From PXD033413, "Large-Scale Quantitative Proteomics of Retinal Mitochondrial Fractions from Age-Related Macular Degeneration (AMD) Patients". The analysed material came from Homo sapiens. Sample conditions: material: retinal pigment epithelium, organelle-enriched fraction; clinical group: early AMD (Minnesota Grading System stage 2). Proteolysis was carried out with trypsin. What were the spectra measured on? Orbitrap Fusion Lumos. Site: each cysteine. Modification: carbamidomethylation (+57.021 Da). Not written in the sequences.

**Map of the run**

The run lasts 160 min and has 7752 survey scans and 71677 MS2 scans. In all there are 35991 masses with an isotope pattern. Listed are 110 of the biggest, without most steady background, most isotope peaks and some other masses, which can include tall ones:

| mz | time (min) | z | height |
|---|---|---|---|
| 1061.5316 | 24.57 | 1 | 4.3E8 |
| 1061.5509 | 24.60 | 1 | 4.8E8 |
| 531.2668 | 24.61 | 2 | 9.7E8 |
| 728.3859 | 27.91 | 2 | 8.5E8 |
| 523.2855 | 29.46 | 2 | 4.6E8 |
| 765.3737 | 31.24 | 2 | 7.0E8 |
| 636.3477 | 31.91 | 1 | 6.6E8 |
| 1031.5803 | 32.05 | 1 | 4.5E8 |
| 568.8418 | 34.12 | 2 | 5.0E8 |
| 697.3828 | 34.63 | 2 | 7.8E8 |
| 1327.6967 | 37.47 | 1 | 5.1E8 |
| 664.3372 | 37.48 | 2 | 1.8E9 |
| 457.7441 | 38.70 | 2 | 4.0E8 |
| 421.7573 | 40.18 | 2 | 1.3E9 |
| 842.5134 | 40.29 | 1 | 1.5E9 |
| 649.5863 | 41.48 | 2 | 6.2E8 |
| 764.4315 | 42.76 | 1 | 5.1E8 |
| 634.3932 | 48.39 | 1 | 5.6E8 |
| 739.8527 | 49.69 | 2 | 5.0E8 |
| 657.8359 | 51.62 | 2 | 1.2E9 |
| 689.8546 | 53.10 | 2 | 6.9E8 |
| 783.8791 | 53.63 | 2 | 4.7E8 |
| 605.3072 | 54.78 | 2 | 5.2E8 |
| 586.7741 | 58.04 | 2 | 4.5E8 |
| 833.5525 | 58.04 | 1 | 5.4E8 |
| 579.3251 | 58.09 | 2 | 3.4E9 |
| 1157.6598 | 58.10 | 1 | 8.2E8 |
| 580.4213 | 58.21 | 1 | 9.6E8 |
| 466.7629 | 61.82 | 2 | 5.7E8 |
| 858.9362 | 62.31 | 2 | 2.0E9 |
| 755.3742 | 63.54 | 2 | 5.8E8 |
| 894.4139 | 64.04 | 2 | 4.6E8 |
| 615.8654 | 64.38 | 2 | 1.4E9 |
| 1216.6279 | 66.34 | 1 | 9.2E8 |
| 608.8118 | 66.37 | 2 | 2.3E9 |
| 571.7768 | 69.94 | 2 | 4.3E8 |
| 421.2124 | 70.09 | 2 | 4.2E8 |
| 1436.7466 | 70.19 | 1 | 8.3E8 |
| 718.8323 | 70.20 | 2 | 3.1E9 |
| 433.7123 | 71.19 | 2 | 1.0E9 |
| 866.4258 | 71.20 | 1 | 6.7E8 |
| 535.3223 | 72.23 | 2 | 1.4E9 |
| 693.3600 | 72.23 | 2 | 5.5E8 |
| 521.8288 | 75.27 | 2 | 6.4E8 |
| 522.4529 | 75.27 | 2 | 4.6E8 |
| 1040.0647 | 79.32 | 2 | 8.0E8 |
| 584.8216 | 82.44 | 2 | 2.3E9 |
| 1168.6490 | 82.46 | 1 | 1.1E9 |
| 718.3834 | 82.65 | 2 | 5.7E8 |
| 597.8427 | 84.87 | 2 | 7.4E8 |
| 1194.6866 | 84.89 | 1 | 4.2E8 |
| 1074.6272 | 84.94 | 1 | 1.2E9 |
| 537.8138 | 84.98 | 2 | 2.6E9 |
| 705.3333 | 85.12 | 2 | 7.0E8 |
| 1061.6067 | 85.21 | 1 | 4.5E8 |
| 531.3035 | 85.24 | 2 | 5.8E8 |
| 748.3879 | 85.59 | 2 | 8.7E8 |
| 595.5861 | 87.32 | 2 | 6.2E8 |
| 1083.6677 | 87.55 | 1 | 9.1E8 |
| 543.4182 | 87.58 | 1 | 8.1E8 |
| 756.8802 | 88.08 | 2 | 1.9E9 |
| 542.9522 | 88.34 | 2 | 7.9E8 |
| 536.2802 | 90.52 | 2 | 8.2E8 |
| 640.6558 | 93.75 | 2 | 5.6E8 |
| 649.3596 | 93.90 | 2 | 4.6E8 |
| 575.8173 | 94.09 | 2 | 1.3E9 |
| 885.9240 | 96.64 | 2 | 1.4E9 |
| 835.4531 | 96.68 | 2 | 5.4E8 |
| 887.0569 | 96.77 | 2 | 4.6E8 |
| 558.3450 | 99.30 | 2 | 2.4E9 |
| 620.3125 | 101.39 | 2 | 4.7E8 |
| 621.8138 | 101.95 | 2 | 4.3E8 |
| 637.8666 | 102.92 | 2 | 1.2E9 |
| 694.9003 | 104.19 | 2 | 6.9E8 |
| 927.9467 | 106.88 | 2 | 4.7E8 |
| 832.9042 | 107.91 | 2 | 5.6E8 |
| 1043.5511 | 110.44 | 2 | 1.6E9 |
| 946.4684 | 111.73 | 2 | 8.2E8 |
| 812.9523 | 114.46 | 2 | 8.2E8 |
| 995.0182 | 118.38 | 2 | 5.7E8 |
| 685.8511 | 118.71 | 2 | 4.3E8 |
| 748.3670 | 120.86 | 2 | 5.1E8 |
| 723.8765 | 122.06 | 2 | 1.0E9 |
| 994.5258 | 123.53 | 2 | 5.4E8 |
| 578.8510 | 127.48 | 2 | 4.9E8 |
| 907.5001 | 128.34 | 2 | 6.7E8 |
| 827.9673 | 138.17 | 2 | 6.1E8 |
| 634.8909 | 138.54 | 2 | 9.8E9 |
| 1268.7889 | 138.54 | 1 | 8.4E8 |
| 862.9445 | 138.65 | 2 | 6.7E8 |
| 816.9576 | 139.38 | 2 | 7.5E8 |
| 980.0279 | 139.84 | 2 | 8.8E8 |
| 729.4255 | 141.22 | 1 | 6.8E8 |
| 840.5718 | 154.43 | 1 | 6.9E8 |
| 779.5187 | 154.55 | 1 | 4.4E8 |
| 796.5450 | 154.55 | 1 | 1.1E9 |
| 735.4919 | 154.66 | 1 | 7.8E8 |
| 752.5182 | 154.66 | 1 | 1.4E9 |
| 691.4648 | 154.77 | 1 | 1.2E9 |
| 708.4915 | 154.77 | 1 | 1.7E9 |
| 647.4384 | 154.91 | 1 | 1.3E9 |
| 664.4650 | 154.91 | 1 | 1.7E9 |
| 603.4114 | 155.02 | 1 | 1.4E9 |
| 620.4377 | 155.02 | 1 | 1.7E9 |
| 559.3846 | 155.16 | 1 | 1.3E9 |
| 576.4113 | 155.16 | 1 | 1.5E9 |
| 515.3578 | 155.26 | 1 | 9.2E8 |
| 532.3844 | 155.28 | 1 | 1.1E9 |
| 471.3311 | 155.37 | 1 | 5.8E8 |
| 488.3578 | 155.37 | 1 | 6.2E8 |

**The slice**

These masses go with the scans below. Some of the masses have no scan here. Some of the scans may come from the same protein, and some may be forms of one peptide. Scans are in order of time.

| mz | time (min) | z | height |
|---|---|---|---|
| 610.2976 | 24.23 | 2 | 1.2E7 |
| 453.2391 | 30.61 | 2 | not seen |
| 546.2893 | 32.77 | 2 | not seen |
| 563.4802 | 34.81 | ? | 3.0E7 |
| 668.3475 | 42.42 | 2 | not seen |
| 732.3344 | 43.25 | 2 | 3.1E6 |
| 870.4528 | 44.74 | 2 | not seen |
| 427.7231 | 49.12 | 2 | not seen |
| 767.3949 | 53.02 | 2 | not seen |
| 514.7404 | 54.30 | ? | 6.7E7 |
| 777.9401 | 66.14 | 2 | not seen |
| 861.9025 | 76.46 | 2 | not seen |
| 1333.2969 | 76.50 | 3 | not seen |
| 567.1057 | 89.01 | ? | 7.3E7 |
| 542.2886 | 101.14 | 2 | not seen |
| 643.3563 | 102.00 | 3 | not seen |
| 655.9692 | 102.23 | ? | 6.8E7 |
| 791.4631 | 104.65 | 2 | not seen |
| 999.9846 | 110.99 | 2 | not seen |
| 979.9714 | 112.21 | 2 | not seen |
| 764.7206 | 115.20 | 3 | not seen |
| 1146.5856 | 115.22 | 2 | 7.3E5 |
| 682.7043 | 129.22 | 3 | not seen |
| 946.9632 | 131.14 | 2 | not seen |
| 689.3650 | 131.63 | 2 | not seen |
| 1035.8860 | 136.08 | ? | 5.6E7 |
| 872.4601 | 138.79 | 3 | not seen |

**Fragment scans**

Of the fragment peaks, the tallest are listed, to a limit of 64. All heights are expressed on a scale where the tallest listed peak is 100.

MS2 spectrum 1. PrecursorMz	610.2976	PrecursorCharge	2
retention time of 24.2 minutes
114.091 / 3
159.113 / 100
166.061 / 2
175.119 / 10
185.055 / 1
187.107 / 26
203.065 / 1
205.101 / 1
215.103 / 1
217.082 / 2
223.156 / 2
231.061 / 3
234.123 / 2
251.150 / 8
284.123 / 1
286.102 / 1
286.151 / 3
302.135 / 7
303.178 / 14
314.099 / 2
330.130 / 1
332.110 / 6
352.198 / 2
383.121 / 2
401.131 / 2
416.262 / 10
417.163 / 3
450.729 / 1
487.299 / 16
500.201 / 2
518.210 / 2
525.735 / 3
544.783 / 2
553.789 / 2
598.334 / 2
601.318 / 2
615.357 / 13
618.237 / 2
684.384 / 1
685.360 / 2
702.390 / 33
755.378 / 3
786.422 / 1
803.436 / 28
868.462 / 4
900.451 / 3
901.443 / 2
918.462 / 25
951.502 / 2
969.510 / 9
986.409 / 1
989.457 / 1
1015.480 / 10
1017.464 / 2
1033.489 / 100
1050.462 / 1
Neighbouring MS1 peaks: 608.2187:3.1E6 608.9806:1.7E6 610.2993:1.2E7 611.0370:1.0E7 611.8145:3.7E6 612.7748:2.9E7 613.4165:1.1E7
Top hit: SVDDTSQAIQR
P(correct): 99%
Ions assigned: 159.113 (a(2)), 175.119 (y(1)), 187.107 (b(2)), 203.065 (internal DD-CO), 215.103 (internal VD), 217.082 (internal DT), 231.061 (internal DD), 284.123 (b(3)-H2O), 286.151 (y(2)-NH3), 302.135 (b(3)), 303.178 (y(2)), 314.099 (internal DDT-H2O), 330.130 (internal VDD), 332.110 (internal DDT), 416.262 (y(3)), 417.163 (b(4)), 450.729 (y(8)-H2O 2+), 487.299 (y(4)), 500.201 (b(5)-H2O), 518.210 (b(5)), 598.334 (y(5)-NH3), 615.357 (y(5)), 684.384 (y(6)-H2O), 685.360 (y(6)-NH3), 702.390 (y(6)), 803.436 (y(7)), 900.451 (y(8)-H2O), 901.443 (y(8)-NH3), 918.462 (y(8)), 1015.480 (y(9)-H2O), 1033.489 (y(9))

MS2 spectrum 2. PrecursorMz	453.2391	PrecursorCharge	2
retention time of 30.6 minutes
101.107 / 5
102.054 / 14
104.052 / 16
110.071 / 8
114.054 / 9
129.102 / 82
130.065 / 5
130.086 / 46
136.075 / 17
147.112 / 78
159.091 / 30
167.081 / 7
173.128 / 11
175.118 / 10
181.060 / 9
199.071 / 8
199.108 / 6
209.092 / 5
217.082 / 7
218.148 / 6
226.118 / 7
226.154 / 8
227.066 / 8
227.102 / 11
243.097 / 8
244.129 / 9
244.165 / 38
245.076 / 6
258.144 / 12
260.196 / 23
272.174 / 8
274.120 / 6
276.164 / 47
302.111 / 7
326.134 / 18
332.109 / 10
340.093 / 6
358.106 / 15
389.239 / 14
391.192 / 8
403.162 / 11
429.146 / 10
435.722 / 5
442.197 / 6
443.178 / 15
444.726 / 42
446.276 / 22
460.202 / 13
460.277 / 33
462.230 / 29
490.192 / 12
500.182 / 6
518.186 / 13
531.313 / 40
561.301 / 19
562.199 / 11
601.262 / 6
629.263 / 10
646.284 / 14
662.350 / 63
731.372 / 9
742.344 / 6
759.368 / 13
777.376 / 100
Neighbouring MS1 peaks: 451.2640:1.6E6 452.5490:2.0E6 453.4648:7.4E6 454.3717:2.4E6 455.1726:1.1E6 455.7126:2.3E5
Top hit: KDTDWLK
P(correct): 99%
Ions assigned: 101.107 (a(1)), 129.102 (y(1)-H2O), 130.086 (y(1)-NH3), 147.112 (y(1)), 159.091 (Imm-W), 199.071 (internal DT-H2O), 217.082 (internal DT), 226.118 (b(2)-H2O), 227.102 (b(2)-NH3), 244.129 (b(2)), 260.196 (y(2)), 274.120 (internal DW-CO), 302.111 (internal DW), 332.109 (internal DTD), 403.162 (internal TDW), 442.197 (b(4)-H2O), 443.178 (b(4)-NH3), 444.726 (precursor-NH3 2+), 446.276 (y(3)), 460.202 (b(4)), 518.186 (internal DTDW), 561.301 (y(4)), 646.284 (b(5)), 662.350 (y(5)), 731.372 (a(6)), 742.344 (b(6)-NH3), 759.368 (b(6)), 777.376 (y(6))

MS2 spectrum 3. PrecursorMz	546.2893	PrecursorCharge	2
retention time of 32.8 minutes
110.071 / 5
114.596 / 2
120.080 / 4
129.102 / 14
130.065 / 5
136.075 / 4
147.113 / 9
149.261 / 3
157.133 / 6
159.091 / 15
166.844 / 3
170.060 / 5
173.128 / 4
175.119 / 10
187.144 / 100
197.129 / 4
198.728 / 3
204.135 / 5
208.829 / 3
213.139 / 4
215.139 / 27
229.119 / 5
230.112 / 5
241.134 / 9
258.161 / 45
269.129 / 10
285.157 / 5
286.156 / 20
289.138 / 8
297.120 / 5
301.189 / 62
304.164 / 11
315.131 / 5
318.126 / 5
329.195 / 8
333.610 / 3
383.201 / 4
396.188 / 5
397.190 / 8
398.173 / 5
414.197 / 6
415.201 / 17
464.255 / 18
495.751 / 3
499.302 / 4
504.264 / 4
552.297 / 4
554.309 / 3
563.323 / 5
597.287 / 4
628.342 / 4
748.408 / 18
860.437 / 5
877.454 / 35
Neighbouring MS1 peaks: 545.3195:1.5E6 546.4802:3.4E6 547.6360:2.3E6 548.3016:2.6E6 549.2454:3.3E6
Top hit: TLEGQVYPGK
P(correct): 99%
Ions assigned: 129.102 (y(1)-H2O), 136.075 (Imm-Y), 147.113 (y(1)), 187.144 (a(2)), 197.129 (b(2)-H2O), 204.135 (y(2)), 215.139 (b(2)), 285.157 (internal GQV), 297.120 (internal EGQ-H2O), 301.189 (y(3)), 315.131 (internal EGQ), 383.201 (b(4)-H2O), 464.255 (y(4)), 563.323 (y(5)), 628.342 (b(6)), 748.408 (y(7)), 860.437 (y(8)-NH3), 877.454 (y(8))

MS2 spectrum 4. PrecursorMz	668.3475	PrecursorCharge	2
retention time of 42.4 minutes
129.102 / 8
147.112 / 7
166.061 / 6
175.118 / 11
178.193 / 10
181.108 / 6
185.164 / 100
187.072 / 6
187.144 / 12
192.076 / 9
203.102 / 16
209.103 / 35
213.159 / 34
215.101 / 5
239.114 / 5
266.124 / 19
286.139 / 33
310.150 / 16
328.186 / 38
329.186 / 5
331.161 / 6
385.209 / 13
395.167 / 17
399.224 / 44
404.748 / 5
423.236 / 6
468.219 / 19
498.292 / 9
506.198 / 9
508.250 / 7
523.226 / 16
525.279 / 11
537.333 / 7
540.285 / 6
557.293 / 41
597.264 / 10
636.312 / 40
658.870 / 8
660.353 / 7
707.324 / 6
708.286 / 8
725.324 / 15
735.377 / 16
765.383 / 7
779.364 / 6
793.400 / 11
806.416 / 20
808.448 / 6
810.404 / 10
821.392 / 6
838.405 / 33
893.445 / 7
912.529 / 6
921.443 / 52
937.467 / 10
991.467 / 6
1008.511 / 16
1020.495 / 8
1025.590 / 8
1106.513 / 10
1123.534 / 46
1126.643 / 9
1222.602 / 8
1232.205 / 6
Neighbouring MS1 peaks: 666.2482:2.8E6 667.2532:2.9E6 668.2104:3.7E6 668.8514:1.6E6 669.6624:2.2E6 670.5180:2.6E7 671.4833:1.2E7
Top hit: IVDAVIQEHQPS
P(correct): 99%
Ions assigned: 185.164 (a(2)), 187.072 (internal DA), 203.102 (y(2)), 213.159 (b(2)), 215.101 (internal VD), 266.124 (internal HQ), 286.139 (internal VDA), 328.186 (b(3)), 331.161 (y(3)), 385.209 (internal VDAV), 395.167 (internal QEH), 399.224 (b(4)), 468.219 (y(4)), 498.292 (b(5)), 508.250 (internal IQEH), 523.226 (internal QEHQ), 597.264 (y(5)), 725.324 (y(6)), 838.405 (y(7)), 937.467 (y(8)), 1008.511 (y(9)), 1106.513 (y(10)-NH3), 1123.534 (y(10)), 1222.602 (y(11))

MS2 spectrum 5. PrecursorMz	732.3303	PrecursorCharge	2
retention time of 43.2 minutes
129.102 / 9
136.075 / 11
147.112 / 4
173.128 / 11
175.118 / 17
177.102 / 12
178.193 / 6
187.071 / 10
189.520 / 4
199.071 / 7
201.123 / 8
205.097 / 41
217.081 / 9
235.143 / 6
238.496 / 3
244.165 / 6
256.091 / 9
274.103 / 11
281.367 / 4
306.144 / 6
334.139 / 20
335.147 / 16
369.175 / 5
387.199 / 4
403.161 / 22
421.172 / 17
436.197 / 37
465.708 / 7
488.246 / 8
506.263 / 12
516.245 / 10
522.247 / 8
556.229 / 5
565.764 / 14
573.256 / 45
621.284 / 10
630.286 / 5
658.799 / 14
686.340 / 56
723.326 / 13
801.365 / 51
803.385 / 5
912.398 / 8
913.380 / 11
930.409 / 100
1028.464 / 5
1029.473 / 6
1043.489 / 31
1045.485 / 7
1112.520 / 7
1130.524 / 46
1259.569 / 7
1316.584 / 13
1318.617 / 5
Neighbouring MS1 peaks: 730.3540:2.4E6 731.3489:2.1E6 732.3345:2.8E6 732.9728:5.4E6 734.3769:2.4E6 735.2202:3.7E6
Top hit: FGESIEDLHTCR
P(correct): 99%
Ions assigned: 173.128 (internal SI-CO), 175.118 (y(1)), 177.102 (a(2)), 187.071 (internal GE), 199.071 (internal ES-H2O), 201.123 (internal SI), 205.097 (b(2)), 217.081 (internal ES), 256.091 (internal GES-H2O), 274.103 (internal GES), 306.144 (a(3)), 334.139 (b(3)), 335.147 (y(2)), 403.161 (b(4)-H2O), 421.172 (b(4)), 436.197 (y(3)), 465.708 (y(7) 2+), 516.245 (b(5)-H2O), 522.247 (y(8) 2+), 556.229 (y(4)-NH3), 565.764 (y(9) 2+), 573.256 (y(4)), 621.284 (y(10)-H2O 2+), 630.286 (y(10) 2+), 658.799 (y(11) 2+), 686.340 (y(5)), 723.326 (precursor-H2O 2+), 801.365 (y(6)), 912.398 (y(7)-H2O), 913.380 (y(7)-NH3), 930.409 (y(7)), 1028.464 (b(9)), 1029.473 (b(9) 13C), 1043.489 (y(8)), 1112.520 (y(9)-H2O), 1130.524 (y(9)), 1259.569 (y(10)), 1316.584 (y(11))

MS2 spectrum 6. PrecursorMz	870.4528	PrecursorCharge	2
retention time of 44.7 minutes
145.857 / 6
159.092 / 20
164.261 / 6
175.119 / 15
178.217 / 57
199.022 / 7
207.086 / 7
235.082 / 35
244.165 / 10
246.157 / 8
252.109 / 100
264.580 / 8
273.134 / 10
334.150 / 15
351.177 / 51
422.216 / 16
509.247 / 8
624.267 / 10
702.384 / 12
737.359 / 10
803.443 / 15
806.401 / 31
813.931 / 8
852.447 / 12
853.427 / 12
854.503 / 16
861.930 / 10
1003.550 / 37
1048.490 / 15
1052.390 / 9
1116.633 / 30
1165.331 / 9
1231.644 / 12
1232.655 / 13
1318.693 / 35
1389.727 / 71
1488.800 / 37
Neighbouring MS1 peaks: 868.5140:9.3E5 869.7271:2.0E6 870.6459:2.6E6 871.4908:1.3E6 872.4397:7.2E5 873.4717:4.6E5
Top hit: NHVASDISLTGGSVVQR
P(correct): 99%
Ions assigned: 175.119 (y(1)), 235.082 (b(2)-NH3), 252.109 (b(2)), 334.150 (b(3)-NH3), 351.177 (b(3)), 422.216 (b(4)), 509.247 (b(5)), 624.267 (b(6)), 702.384 (y(7)), 737.359 (b(7)), 803.443 (y(8)), 861.930 (precursor-NH3 2+), 1003.550 (y(10)), 1116.633 (y(11)), 1231.644 (y(12)), 1232.655 (y(12) 13C), 1318.693 (y(13)), 1389.727 (y(14)), 1488.800 (y(15))

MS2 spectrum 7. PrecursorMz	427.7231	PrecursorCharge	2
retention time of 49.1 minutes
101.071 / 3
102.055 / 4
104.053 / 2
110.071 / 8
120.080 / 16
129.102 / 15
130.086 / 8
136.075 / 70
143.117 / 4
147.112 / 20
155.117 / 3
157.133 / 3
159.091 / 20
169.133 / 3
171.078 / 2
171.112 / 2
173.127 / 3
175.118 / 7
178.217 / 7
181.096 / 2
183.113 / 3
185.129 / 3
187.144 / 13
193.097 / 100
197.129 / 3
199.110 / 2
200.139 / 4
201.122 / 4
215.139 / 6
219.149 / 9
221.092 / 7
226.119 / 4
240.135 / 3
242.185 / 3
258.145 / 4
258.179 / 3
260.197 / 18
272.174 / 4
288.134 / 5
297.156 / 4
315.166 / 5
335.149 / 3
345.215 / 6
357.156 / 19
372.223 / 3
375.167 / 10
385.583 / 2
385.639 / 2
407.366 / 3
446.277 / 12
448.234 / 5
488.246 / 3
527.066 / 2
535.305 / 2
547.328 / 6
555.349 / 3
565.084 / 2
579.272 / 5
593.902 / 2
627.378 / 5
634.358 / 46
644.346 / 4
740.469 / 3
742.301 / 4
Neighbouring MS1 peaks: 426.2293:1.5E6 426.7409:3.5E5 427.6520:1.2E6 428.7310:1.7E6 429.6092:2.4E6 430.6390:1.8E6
Top hit: GYSTWLK
P(correct): 98%
Ions assigned: 129.102 (y(1)-H2O), 130.086 (y(1)-NH3), 136.075 (Imm-Y), 147.112 (y(1)), 159.091 (Imm-W), 193.097 (a(2)), 221.092 (b(2)), 242.185 (y(2)-H2O), 260.197 (y(2)), 288.134 (internal TW), 357.156 (internal STW-H2O), 375.167 (internal STW), 446.277 (y(3)), 547.328 (y(4)), 634.358 (y(5))

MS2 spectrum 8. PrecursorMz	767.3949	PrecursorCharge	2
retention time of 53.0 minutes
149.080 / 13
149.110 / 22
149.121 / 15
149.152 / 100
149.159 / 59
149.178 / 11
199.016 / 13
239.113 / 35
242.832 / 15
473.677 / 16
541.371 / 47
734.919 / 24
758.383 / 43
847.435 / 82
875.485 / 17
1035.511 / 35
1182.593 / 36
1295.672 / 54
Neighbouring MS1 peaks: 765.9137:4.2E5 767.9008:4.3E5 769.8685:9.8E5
Top hit: HTLFCGTTVIQTR
P(correct): 90%
Ions assigned: 239.113 (b(2)), 758.383 (precursor-H2O 2+), 875.485 (y(8)), 1035.511 (y(9)), 1182.593 (y(10)), 1295.672 (y(11))

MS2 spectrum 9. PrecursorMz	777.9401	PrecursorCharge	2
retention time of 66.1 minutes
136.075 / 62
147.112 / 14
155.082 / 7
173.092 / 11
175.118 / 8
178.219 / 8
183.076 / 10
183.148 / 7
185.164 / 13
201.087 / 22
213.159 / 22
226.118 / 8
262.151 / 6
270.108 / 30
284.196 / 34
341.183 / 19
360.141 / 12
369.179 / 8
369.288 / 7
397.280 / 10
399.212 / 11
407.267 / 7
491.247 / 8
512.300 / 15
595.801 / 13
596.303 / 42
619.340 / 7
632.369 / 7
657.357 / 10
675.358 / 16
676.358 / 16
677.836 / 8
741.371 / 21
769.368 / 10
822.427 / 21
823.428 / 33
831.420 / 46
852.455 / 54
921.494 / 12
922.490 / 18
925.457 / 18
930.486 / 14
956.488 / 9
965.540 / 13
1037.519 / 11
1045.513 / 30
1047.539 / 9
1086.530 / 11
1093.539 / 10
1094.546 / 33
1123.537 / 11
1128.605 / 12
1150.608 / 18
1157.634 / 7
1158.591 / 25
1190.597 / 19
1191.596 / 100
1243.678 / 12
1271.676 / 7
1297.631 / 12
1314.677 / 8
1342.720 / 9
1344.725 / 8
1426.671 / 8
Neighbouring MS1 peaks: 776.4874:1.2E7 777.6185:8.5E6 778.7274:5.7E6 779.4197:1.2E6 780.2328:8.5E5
Top hit: VLALLDVPDKSQEK
P(correct): 99%
Ions assigned: 147.112 (y(1)), 185.164 (a(2)), 213.159 (b(2)), 284.196 (b(3)), 341.183 (internal PDK), 369.288 (a(4)), 397.280 (b(4)), 491.247 (y(4)), 619.340 (y(5)), 831.420 (y(7)), 930.486 (y(8)), 1045.513 (y(9)), 1158.591 (y(10)), 1271.676 (y(11)), 1342.720 (y(12))
Likely co-fragmented peptide: KNWYLPAPEVSPR, 2+, precursor 778.91. Ions: 175.118 (y(1)), 852.455 (y(8)), 965.540 (y(9)), 1128.605 (y(10)), 1314.677 (y(11))

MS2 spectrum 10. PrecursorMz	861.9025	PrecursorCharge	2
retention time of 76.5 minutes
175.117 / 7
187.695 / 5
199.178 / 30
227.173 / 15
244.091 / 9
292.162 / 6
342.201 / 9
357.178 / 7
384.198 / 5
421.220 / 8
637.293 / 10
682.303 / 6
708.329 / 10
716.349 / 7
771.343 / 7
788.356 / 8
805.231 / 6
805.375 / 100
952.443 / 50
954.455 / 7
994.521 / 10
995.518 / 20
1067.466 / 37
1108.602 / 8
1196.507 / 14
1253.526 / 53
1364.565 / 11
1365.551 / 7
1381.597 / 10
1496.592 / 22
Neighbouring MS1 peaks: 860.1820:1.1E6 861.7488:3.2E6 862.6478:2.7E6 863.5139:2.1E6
Top hit: ILDQGEDFPASE[Methyl]MTR
P(correct): 70%
Lower-ranked matches: ILDQGEDFPASEMTR[Methyl], 15%
The site of the modification is ambiguous.
Ions assigned under the best match: 175.117 (y(1)), 199.178 (a(2)), 227.173 (b(2)), 244.091 (internal DQ), 342.201 (b(3)), 637.293 (y(5)), 682.303 (y(12)-H2O 2+), 708.329 (y(6)), 771.343 (b(7)), 788.356 (y(7)-NH3), 805.375 (y(7)), 952.443 (y(8)), 1067.466 (y(9)), 1196.507 (y(10)), 1253.526 (y(11)), 1364.565 (y(12)-NH3), 1381.597 (y(12)), 1496.592 (y(13))

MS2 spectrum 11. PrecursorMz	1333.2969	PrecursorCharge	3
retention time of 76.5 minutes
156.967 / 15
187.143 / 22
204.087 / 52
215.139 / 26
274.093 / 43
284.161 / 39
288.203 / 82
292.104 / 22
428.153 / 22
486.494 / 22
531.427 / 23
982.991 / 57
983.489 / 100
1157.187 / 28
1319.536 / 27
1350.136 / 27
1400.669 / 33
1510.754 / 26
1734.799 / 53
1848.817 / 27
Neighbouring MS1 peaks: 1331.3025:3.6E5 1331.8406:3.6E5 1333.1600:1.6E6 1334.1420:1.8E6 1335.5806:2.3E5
Top hit: unidentified

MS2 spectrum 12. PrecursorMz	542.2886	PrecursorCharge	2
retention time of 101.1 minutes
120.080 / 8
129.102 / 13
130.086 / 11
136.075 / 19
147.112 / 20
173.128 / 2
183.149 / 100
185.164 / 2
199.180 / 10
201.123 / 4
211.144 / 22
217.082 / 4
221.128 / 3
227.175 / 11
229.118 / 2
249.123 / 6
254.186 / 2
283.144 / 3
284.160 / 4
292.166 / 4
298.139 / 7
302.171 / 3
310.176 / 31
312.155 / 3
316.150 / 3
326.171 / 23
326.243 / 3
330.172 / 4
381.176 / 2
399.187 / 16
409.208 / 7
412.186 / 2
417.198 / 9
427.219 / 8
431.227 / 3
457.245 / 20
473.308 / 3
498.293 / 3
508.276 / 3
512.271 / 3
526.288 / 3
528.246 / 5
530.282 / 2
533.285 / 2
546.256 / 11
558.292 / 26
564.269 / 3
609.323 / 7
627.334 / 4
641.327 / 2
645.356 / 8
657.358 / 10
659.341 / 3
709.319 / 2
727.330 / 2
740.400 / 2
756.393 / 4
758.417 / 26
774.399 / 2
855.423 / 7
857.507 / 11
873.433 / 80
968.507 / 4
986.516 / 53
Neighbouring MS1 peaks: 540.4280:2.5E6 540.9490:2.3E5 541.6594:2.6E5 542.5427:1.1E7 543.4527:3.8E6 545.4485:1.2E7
Top hit: PLDTVTFYK
P(correct): 99%
Ions assigned: 120.080 (Imm-F), 129.102 (y(1)-H2O), 130.086 (y(1)-NH3), 136.075 (Imm-Y), 147.112 (y(1)), 173.128 (internal TV-CO), 183.149 (a(2)), 201.123 (internal TV), 211.144 (b(2)), 217.082 (internal DT), 221.128 (internal TF-CO), 229.118 (internal LD), 249.123 (internal TF), 284.160 (internal TVT-H2O), 292.166 (y(2)-H2O), 298.139 (internal DTV-H2O), 302.171 (internal TVT), 310.176 (y(2)), 316.150 (internal DTV), 326.171 (b(3)), 409.208 (b(4)-H2O), 412.186 (internal TFY), 417.198 (internal DTVT), 427.219 (b(4)), 457.245 (y(3)), 498.293 (a(5)), 508.276 (b(5)-H2O), 526.288 (b(5)), 533.285 (precursor-H2O 2+), 558.292 (y(4)), 609.323 (b(6)-H2O), 627.334 (b(6)), 657.358 (y(5)), 740.400 (y(6)-H2O), 756.393 (b(7)-H2O), 774.399 (b(7)), 855.423 (y(7)-H2O), 873.433 (y(7)), 968.507 (y(8)-H2O), 986.516 (y(8))

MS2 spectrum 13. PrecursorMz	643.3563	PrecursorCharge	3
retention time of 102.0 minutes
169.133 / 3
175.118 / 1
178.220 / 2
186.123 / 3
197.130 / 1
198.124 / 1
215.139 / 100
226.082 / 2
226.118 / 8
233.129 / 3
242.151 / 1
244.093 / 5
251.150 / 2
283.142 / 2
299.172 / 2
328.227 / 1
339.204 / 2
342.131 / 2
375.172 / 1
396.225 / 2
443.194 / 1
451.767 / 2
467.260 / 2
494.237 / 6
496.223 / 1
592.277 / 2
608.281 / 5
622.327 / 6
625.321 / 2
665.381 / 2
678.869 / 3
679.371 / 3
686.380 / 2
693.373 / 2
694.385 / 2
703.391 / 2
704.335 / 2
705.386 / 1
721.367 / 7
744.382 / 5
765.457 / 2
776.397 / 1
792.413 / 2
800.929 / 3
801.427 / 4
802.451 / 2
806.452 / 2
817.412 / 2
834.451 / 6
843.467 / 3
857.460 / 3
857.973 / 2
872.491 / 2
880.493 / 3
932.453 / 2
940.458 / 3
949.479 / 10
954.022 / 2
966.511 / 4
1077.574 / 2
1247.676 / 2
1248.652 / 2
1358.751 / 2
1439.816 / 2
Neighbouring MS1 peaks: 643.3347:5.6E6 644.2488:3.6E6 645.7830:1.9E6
Top hit: NELHNLLDKPQLQGIPV
P(correct): 99%
Ions assigned: 197.130 (y(2)-H2O), 198.124 (internal PQ-CO), 215.139 (y(2)), 226.082 (b(2)-H2O), 226.118 (internal PQ), 242.151 (internal QL), 244.093 (b(2)), 251.150 (internal LH), 299.172 (internal LQG), 328.227 (y(3)), 339.204 (internal PQL), 396.225 (internal QGIP), 467.260 (internal PQLQ), 494.237 (b(4)), 608.281 (b(5)), 693.373 (a(6)), 704.335 (b(6)-NH3), 721.367 (b(6)), 792.413 (b(14)-NH3 2+), 800.929 (b(14) 2+), 801.427 (b(14) 2+ 13C), 806.452 (a(7)), 834.451 (b(7)), 932.453 (b(8)-NH3), 949.479 (b(8)), 1077.574 (b(9))

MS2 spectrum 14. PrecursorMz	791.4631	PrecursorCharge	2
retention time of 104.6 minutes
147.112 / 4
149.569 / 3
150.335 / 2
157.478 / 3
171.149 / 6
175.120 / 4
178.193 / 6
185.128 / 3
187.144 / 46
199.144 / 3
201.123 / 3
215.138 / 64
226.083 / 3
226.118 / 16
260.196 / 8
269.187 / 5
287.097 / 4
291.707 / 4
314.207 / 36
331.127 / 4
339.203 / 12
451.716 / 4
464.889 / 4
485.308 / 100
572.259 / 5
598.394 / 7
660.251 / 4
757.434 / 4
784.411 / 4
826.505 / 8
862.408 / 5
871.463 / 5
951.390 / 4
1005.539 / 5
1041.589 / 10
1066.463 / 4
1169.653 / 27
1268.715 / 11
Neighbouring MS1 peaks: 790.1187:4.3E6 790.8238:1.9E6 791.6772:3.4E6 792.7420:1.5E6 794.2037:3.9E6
Top hit: TLVVGASQDIIPQLK
P(correct): 99%
Ions assigned: 147.112 (y(1)), 171.149 (internal VV-CO), 187.144 (a(2)), 199.144 (internal VV), 215.138 (b(2)), 226.118 (internal PQ), 260.196 (y(2)), 314.207 (b(3)), 331.127 (internal SQD), 339.203 (internal IPQ), 485.308 (y(4)), 598.394 (y(5)), 826.505 (y(7)), 871.463 (b(9)), 1041.589 (y(9)), 1169.653 (y(11)), 1268.715 (y(12))

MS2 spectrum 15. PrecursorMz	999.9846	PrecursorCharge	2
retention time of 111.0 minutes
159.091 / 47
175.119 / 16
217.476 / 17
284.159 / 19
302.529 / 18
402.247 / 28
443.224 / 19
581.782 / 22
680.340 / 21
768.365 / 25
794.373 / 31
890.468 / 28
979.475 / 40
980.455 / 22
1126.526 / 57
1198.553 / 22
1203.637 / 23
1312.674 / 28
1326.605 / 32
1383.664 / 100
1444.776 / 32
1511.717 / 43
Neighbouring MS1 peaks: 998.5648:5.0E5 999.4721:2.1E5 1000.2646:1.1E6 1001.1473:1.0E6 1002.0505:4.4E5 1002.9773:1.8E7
Top hit: TSLWQGSLFNANYDVQR
P(correct): 99%
Ions assigned: 159.091 (Imm-W), 175.119 (y(1)), 284.159 (b(3)-H2O), 402.247 (y(3)), 680.340 (y(5)), 794.373 (y(6)), 979.475 (y(8)), 1126.526 (y(9)), 1383.664 (y(12)), 1511.717 (y(13))

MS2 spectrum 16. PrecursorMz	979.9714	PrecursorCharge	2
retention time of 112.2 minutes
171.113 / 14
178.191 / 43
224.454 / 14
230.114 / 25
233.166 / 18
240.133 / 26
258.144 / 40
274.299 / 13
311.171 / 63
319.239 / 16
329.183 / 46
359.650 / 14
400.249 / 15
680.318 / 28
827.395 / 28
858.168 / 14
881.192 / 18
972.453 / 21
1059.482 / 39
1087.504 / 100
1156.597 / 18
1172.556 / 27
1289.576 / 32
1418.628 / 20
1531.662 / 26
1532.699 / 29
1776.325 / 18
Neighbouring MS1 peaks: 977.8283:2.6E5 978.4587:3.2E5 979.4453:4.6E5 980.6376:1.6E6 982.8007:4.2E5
Top hit: AVSAVLESDPYFGFEEAK
P(correct): 90%
Ions assigned: 171.113 (b(2)), 240.133 (b(3)-H2O), 258.144 (b(3)), 311.171 (b(4)-H2O), 329.183 (b(4)), 680.318 (y(6)), 827.395 (y(7)), 972.453 (y(8)-H2O), 1087.504 (y(9)), 1289.576 (y(11)), 1418.628 (y(12))

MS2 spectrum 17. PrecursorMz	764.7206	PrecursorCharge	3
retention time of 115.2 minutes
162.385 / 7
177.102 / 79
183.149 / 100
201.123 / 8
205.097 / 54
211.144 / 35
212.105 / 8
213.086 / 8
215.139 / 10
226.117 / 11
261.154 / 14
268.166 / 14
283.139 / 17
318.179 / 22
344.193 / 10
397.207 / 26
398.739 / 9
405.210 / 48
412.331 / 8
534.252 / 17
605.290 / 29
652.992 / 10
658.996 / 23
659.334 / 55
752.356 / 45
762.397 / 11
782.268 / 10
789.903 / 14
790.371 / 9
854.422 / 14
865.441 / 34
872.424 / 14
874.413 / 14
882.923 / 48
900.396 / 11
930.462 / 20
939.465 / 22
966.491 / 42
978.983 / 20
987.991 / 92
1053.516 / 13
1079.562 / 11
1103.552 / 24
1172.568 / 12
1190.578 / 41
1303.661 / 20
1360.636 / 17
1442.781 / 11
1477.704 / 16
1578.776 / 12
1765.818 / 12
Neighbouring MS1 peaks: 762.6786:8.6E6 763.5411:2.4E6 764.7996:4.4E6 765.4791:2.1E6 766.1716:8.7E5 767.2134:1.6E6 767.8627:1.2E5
Top hit: GFIPLGETSSLSHTLFAESGNK
P(correct): 99%
Ions assigned: 177.102 (a(2)), 183.149 (internal IP-CO), 201.123 (internal SL), 205.097 (b(2)), 211.144 (internal IP), 215.139 (internal TL), 261.154 (y(2)), 268.166 (internal PLG), 318.179 (b(3)), 397.207 (internal PLGE), 405.210 (y(4)), 534.252 (y(5)), 605.290 (y(6)), 658.996 (y(19) 3+), 752.356 (y(7)), 854.422 (y(16) 2+), 865.441 (y(8)), 874.413 (y(17)-NH3 2+), 882.923 (y(17) 2+), 930.462 (y(18)-H2O 2+), 939.465 (y(18) 2+), 966.491 (y(9)), 978.983 (b(19)-H2O 2+), 987.991 (b(19) 2+), 1103.552 (y(10)), 1172.568 (y(11)-H2O), 1190.578 (y(11)), 1303.661 (y(12)), 1578.776 (y(15))

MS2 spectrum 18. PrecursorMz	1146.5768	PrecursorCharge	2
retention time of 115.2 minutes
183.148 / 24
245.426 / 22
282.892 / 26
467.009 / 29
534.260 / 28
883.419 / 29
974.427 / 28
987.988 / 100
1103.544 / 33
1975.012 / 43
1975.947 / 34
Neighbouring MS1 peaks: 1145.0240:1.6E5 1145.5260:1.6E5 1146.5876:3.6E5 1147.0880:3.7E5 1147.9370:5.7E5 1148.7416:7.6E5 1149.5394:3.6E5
The same neutral mass as scan 17, in a different charge state and at about the same time. Shared peaks include scan 17's b(19) 2+, y(5) and y(10).
Top hit: GFIPLGETSSLSHTLFAESGNK
P(correct): 60%
Ions assigned: 534.260 (y(5)), 987.988 (b(19) 2+), 1103.544 (y(10)), 1975.012 (b(19))

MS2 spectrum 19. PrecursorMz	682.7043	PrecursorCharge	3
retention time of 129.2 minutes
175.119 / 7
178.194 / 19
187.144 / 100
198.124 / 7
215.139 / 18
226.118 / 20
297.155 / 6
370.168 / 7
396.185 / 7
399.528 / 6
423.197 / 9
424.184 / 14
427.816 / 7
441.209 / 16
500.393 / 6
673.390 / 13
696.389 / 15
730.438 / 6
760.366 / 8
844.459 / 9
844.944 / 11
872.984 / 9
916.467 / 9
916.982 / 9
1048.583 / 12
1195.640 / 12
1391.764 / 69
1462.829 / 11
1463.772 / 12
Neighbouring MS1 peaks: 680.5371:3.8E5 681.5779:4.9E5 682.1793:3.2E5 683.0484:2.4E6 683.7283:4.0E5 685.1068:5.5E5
Top hit: TISGPQAPVFEFVEQLRK
P(correct): 90%
Ions assigned: 187.144 (a(2)), 198.124 (internal PQ-CO), 215.139 (b(2)), 226.118 (internal PQ), 297.155 (internal PQA), 424.184 (internal FEF), 673.390 (y(5)), 696.389 (y(11) 2+), 844.459 (y(14) 2+), 872.984 (y(15) 2+), 1048.583 (y(8)), 1195.640 (y(9)), 1391.764 (y(11)), 1462.829 (y(12))

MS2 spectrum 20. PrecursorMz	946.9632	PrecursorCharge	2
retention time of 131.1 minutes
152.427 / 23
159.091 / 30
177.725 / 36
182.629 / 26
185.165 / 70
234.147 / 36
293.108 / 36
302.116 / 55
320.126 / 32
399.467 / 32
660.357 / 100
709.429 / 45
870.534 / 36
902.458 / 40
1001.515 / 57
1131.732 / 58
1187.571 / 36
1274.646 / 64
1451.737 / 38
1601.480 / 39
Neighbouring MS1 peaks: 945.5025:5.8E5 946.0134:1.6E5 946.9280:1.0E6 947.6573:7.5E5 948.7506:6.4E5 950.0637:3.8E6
Top hit: TMSLWSWVNQPSELSK
P(correct): 90%
Ions assigned: 159.091 (Imm-W), 234.147 (y(2)), 302.116 (b(3)-H2O), 320.126 (b(3)), 660.357 (y(6)), 902.458 (y(8)), 1001.515 (y(9)), 1274.646 (y(11))

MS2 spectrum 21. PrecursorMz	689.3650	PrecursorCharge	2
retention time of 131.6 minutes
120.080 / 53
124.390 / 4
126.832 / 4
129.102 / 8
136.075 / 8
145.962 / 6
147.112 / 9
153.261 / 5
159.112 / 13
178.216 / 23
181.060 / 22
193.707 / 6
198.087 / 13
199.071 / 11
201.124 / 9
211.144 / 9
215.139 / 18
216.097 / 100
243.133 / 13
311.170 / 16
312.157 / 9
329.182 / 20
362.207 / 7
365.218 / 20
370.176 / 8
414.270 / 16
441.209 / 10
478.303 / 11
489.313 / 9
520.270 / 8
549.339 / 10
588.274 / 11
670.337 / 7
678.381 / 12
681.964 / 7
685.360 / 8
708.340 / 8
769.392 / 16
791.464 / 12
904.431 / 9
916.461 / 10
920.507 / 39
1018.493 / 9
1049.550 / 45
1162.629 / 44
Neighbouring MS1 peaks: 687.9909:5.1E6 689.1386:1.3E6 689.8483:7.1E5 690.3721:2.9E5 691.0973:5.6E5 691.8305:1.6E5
Top hit: SQLEELEALFAK
P(correct): 99%
Ions assigned: 120.080 (Imm-F), 129.102 (y(1)-H2O), 147.112 (y(1)), 198.087 (b(2)-H2O), 199.071 (b(2)-NH3), 201.124 (y(2)-NH3), 215.139 (internal LE-CO), 216.097 (b(2)), 243.133 (internal LE), 311.170 (b(3)-H2O), 312.157 (b(3)-NH3), 329.182 (b(3)), 365.218 (y(3)), 478.303 (y(4)), 549.339 (y(5)), 678.381 (y(6)), 791.464 (y(7)), 920.507 (y(8)), 1049.550 (y(9)), 1162.629 (y(10))

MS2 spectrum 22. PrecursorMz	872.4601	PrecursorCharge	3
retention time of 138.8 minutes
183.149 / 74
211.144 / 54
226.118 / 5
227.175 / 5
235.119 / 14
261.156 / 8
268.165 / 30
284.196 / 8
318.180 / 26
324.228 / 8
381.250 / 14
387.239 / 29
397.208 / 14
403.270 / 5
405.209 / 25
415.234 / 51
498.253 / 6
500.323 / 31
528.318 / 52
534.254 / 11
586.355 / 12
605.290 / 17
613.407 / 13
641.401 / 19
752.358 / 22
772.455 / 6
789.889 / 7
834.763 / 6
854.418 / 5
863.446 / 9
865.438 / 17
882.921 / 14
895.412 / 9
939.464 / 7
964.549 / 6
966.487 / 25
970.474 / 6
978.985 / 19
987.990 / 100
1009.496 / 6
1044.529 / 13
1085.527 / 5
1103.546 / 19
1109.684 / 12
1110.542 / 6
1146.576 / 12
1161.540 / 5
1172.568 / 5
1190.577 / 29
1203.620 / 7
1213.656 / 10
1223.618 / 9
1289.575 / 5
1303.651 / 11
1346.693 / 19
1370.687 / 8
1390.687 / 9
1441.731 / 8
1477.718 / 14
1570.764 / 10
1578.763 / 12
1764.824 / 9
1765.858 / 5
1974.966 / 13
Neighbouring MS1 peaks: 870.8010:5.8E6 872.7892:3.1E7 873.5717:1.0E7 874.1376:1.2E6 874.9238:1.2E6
Against scan 17, this peptide measures about 323.22 Da heavier. Shared peaks include that scan's y(9), y(10), y(11), y(12), y(15), y(16) 2+, y(17) 2+ and y(18) 2+. Shifted by that mass: scan 17's b(2) to 528.318 (b(5) here), b(3) to 641.401 (b(6) here).
Top hit: IPIGFIPLGETSSLSHTLFAESGNK
P(correct): 99%
Ions assigned: 183.149 (a(2)), 211.144 (b(2)), 261.156 (y(2)), 268.165 (internal PIG), 318.180 (y(3)), 324.228 (b(3)), 381.250 (b(4)), 397.208 (internal PLGE), 405.209 (y(4)), 415.234 (internal PIGF), 498.253 (internal PLGET), 500.323 (a(5)), 528.318 (b(5)), 534.254 (y(5)), 605.290 (y(6)), 613.407 (a(6)), 641.401 (b(6)), 752.358 (y(7)), 789.889 (y(15) 2+), 834.763 (y(24) 3+), 854.418 (y(16) 2+), 865.438 (y(8)), 882.921 (y(17) 2+), 939.464 (y(18) 2+), 966.487 (y(9)), 978.985 (y(19)-H2O 2+), 987.990 (y(19) 2+), 1044.529 (y(20) 2+), 1085.527 (y(10)-H2O), 1103.546 (y(10)), 1146.576 (y(22) 2+), 1172.568 (y(11)-H2O), 1190.577 (y(11)), 1303.651 (y(12)), 1390.687 (y(13)), 1477.718 (y(14)), 1578.763 (y(15)), 1764.824 (y(17)), 1974.966 (y(19))

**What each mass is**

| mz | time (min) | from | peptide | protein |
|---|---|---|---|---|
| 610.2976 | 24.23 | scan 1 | SVDDTSQAIQR | COLEC12 |
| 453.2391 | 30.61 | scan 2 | KDTDWLK | COLEC12 |
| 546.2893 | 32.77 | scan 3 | TLEGQVYPGK | MESD |
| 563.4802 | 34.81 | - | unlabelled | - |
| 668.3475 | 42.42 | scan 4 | IVDAVIQEHQPS | COMT |
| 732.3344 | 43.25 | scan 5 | FGESIEDLHTCR | PIGX |
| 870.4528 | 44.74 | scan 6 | NHVASDISLTGGSVVQR | SEL1L |
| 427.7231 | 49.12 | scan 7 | GYSTWLK | RDX |
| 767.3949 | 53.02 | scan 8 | HTLFCGTTVIQTR | ATP13A3 |
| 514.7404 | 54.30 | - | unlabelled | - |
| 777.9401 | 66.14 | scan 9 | VLALLDVPDKSQEK | BPNT2 |
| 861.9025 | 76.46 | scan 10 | ILDQGEDFPASE[Methyl]MTR (site uncertain) | ERP29 |
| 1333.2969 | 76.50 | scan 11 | unlabelled | - |
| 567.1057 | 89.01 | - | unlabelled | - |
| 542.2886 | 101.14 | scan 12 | PLDTVTFYK | ERP29 |
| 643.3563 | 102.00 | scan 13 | NELHNLLDKPQLQGIPV | ARL8A (or a close relative) |
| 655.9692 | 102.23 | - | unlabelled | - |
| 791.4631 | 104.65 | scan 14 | TLVVGASQDIIPQLK | COMT |
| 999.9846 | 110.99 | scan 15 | TSLWQGSLFNANYDVQR | MESD |
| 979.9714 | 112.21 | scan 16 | AVSAVLESDPYFGFEEAK | PANK4 |
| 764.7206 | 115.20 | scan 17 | GFIPLGETSSLSHTLFAESGNK | AGK |
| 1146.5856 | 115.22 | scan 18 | GFIPLGETSSLSHTLFAESGNK (uncertain) | AGK, if the peptide is right |
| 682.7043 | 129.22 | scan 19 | TISGPQAPVFEFVEQLRK | FASN |
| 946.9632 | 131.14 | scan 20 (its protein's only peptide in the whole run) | TMSLWSWVNQPSELSK | MTMR9 (rests on one peptide) |
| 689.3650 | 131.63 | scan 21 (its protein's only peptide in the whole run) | SQLEELEALFAK | CRX (rests on one peptide) |
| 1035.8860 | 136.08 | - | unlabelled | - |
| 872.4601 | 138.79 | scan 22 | IPIGFIPLGETSSLSHTLFAESGNK | AGK |

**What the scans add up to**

- Scans 1 and 2: 2 peptides of Collectin-12 (COLEC12, Q5KU26). These scans cover residues 226-236 and 253-259 of its 742 residues.
- Scans 3 and 15: 2 peptides of LRP chaperone MESD (MESD, Q14696). These scans cover residues 133-149 and 184-193 of its 234 residues.
- Scans 4 and 14: 2 peptides of Catechol O-methyltransferase (COMT, P21964). These scans cover residues 99-110 and 163-177 of its 271 residues.
- Scans 10 and 12: 2 peptides of Endoplasmic reticulum resident protein 29 (ERP29, P30040). These scans cover residues 40-48 and 209-223 of its 261 residues.
- Scans 17 and 22: 2 peptides of Acylglycerol kinase, mitochondrial (AGK, Q53H12). These scans cover residues 147-171 of its 422 residues. Scan 18 may belong here too.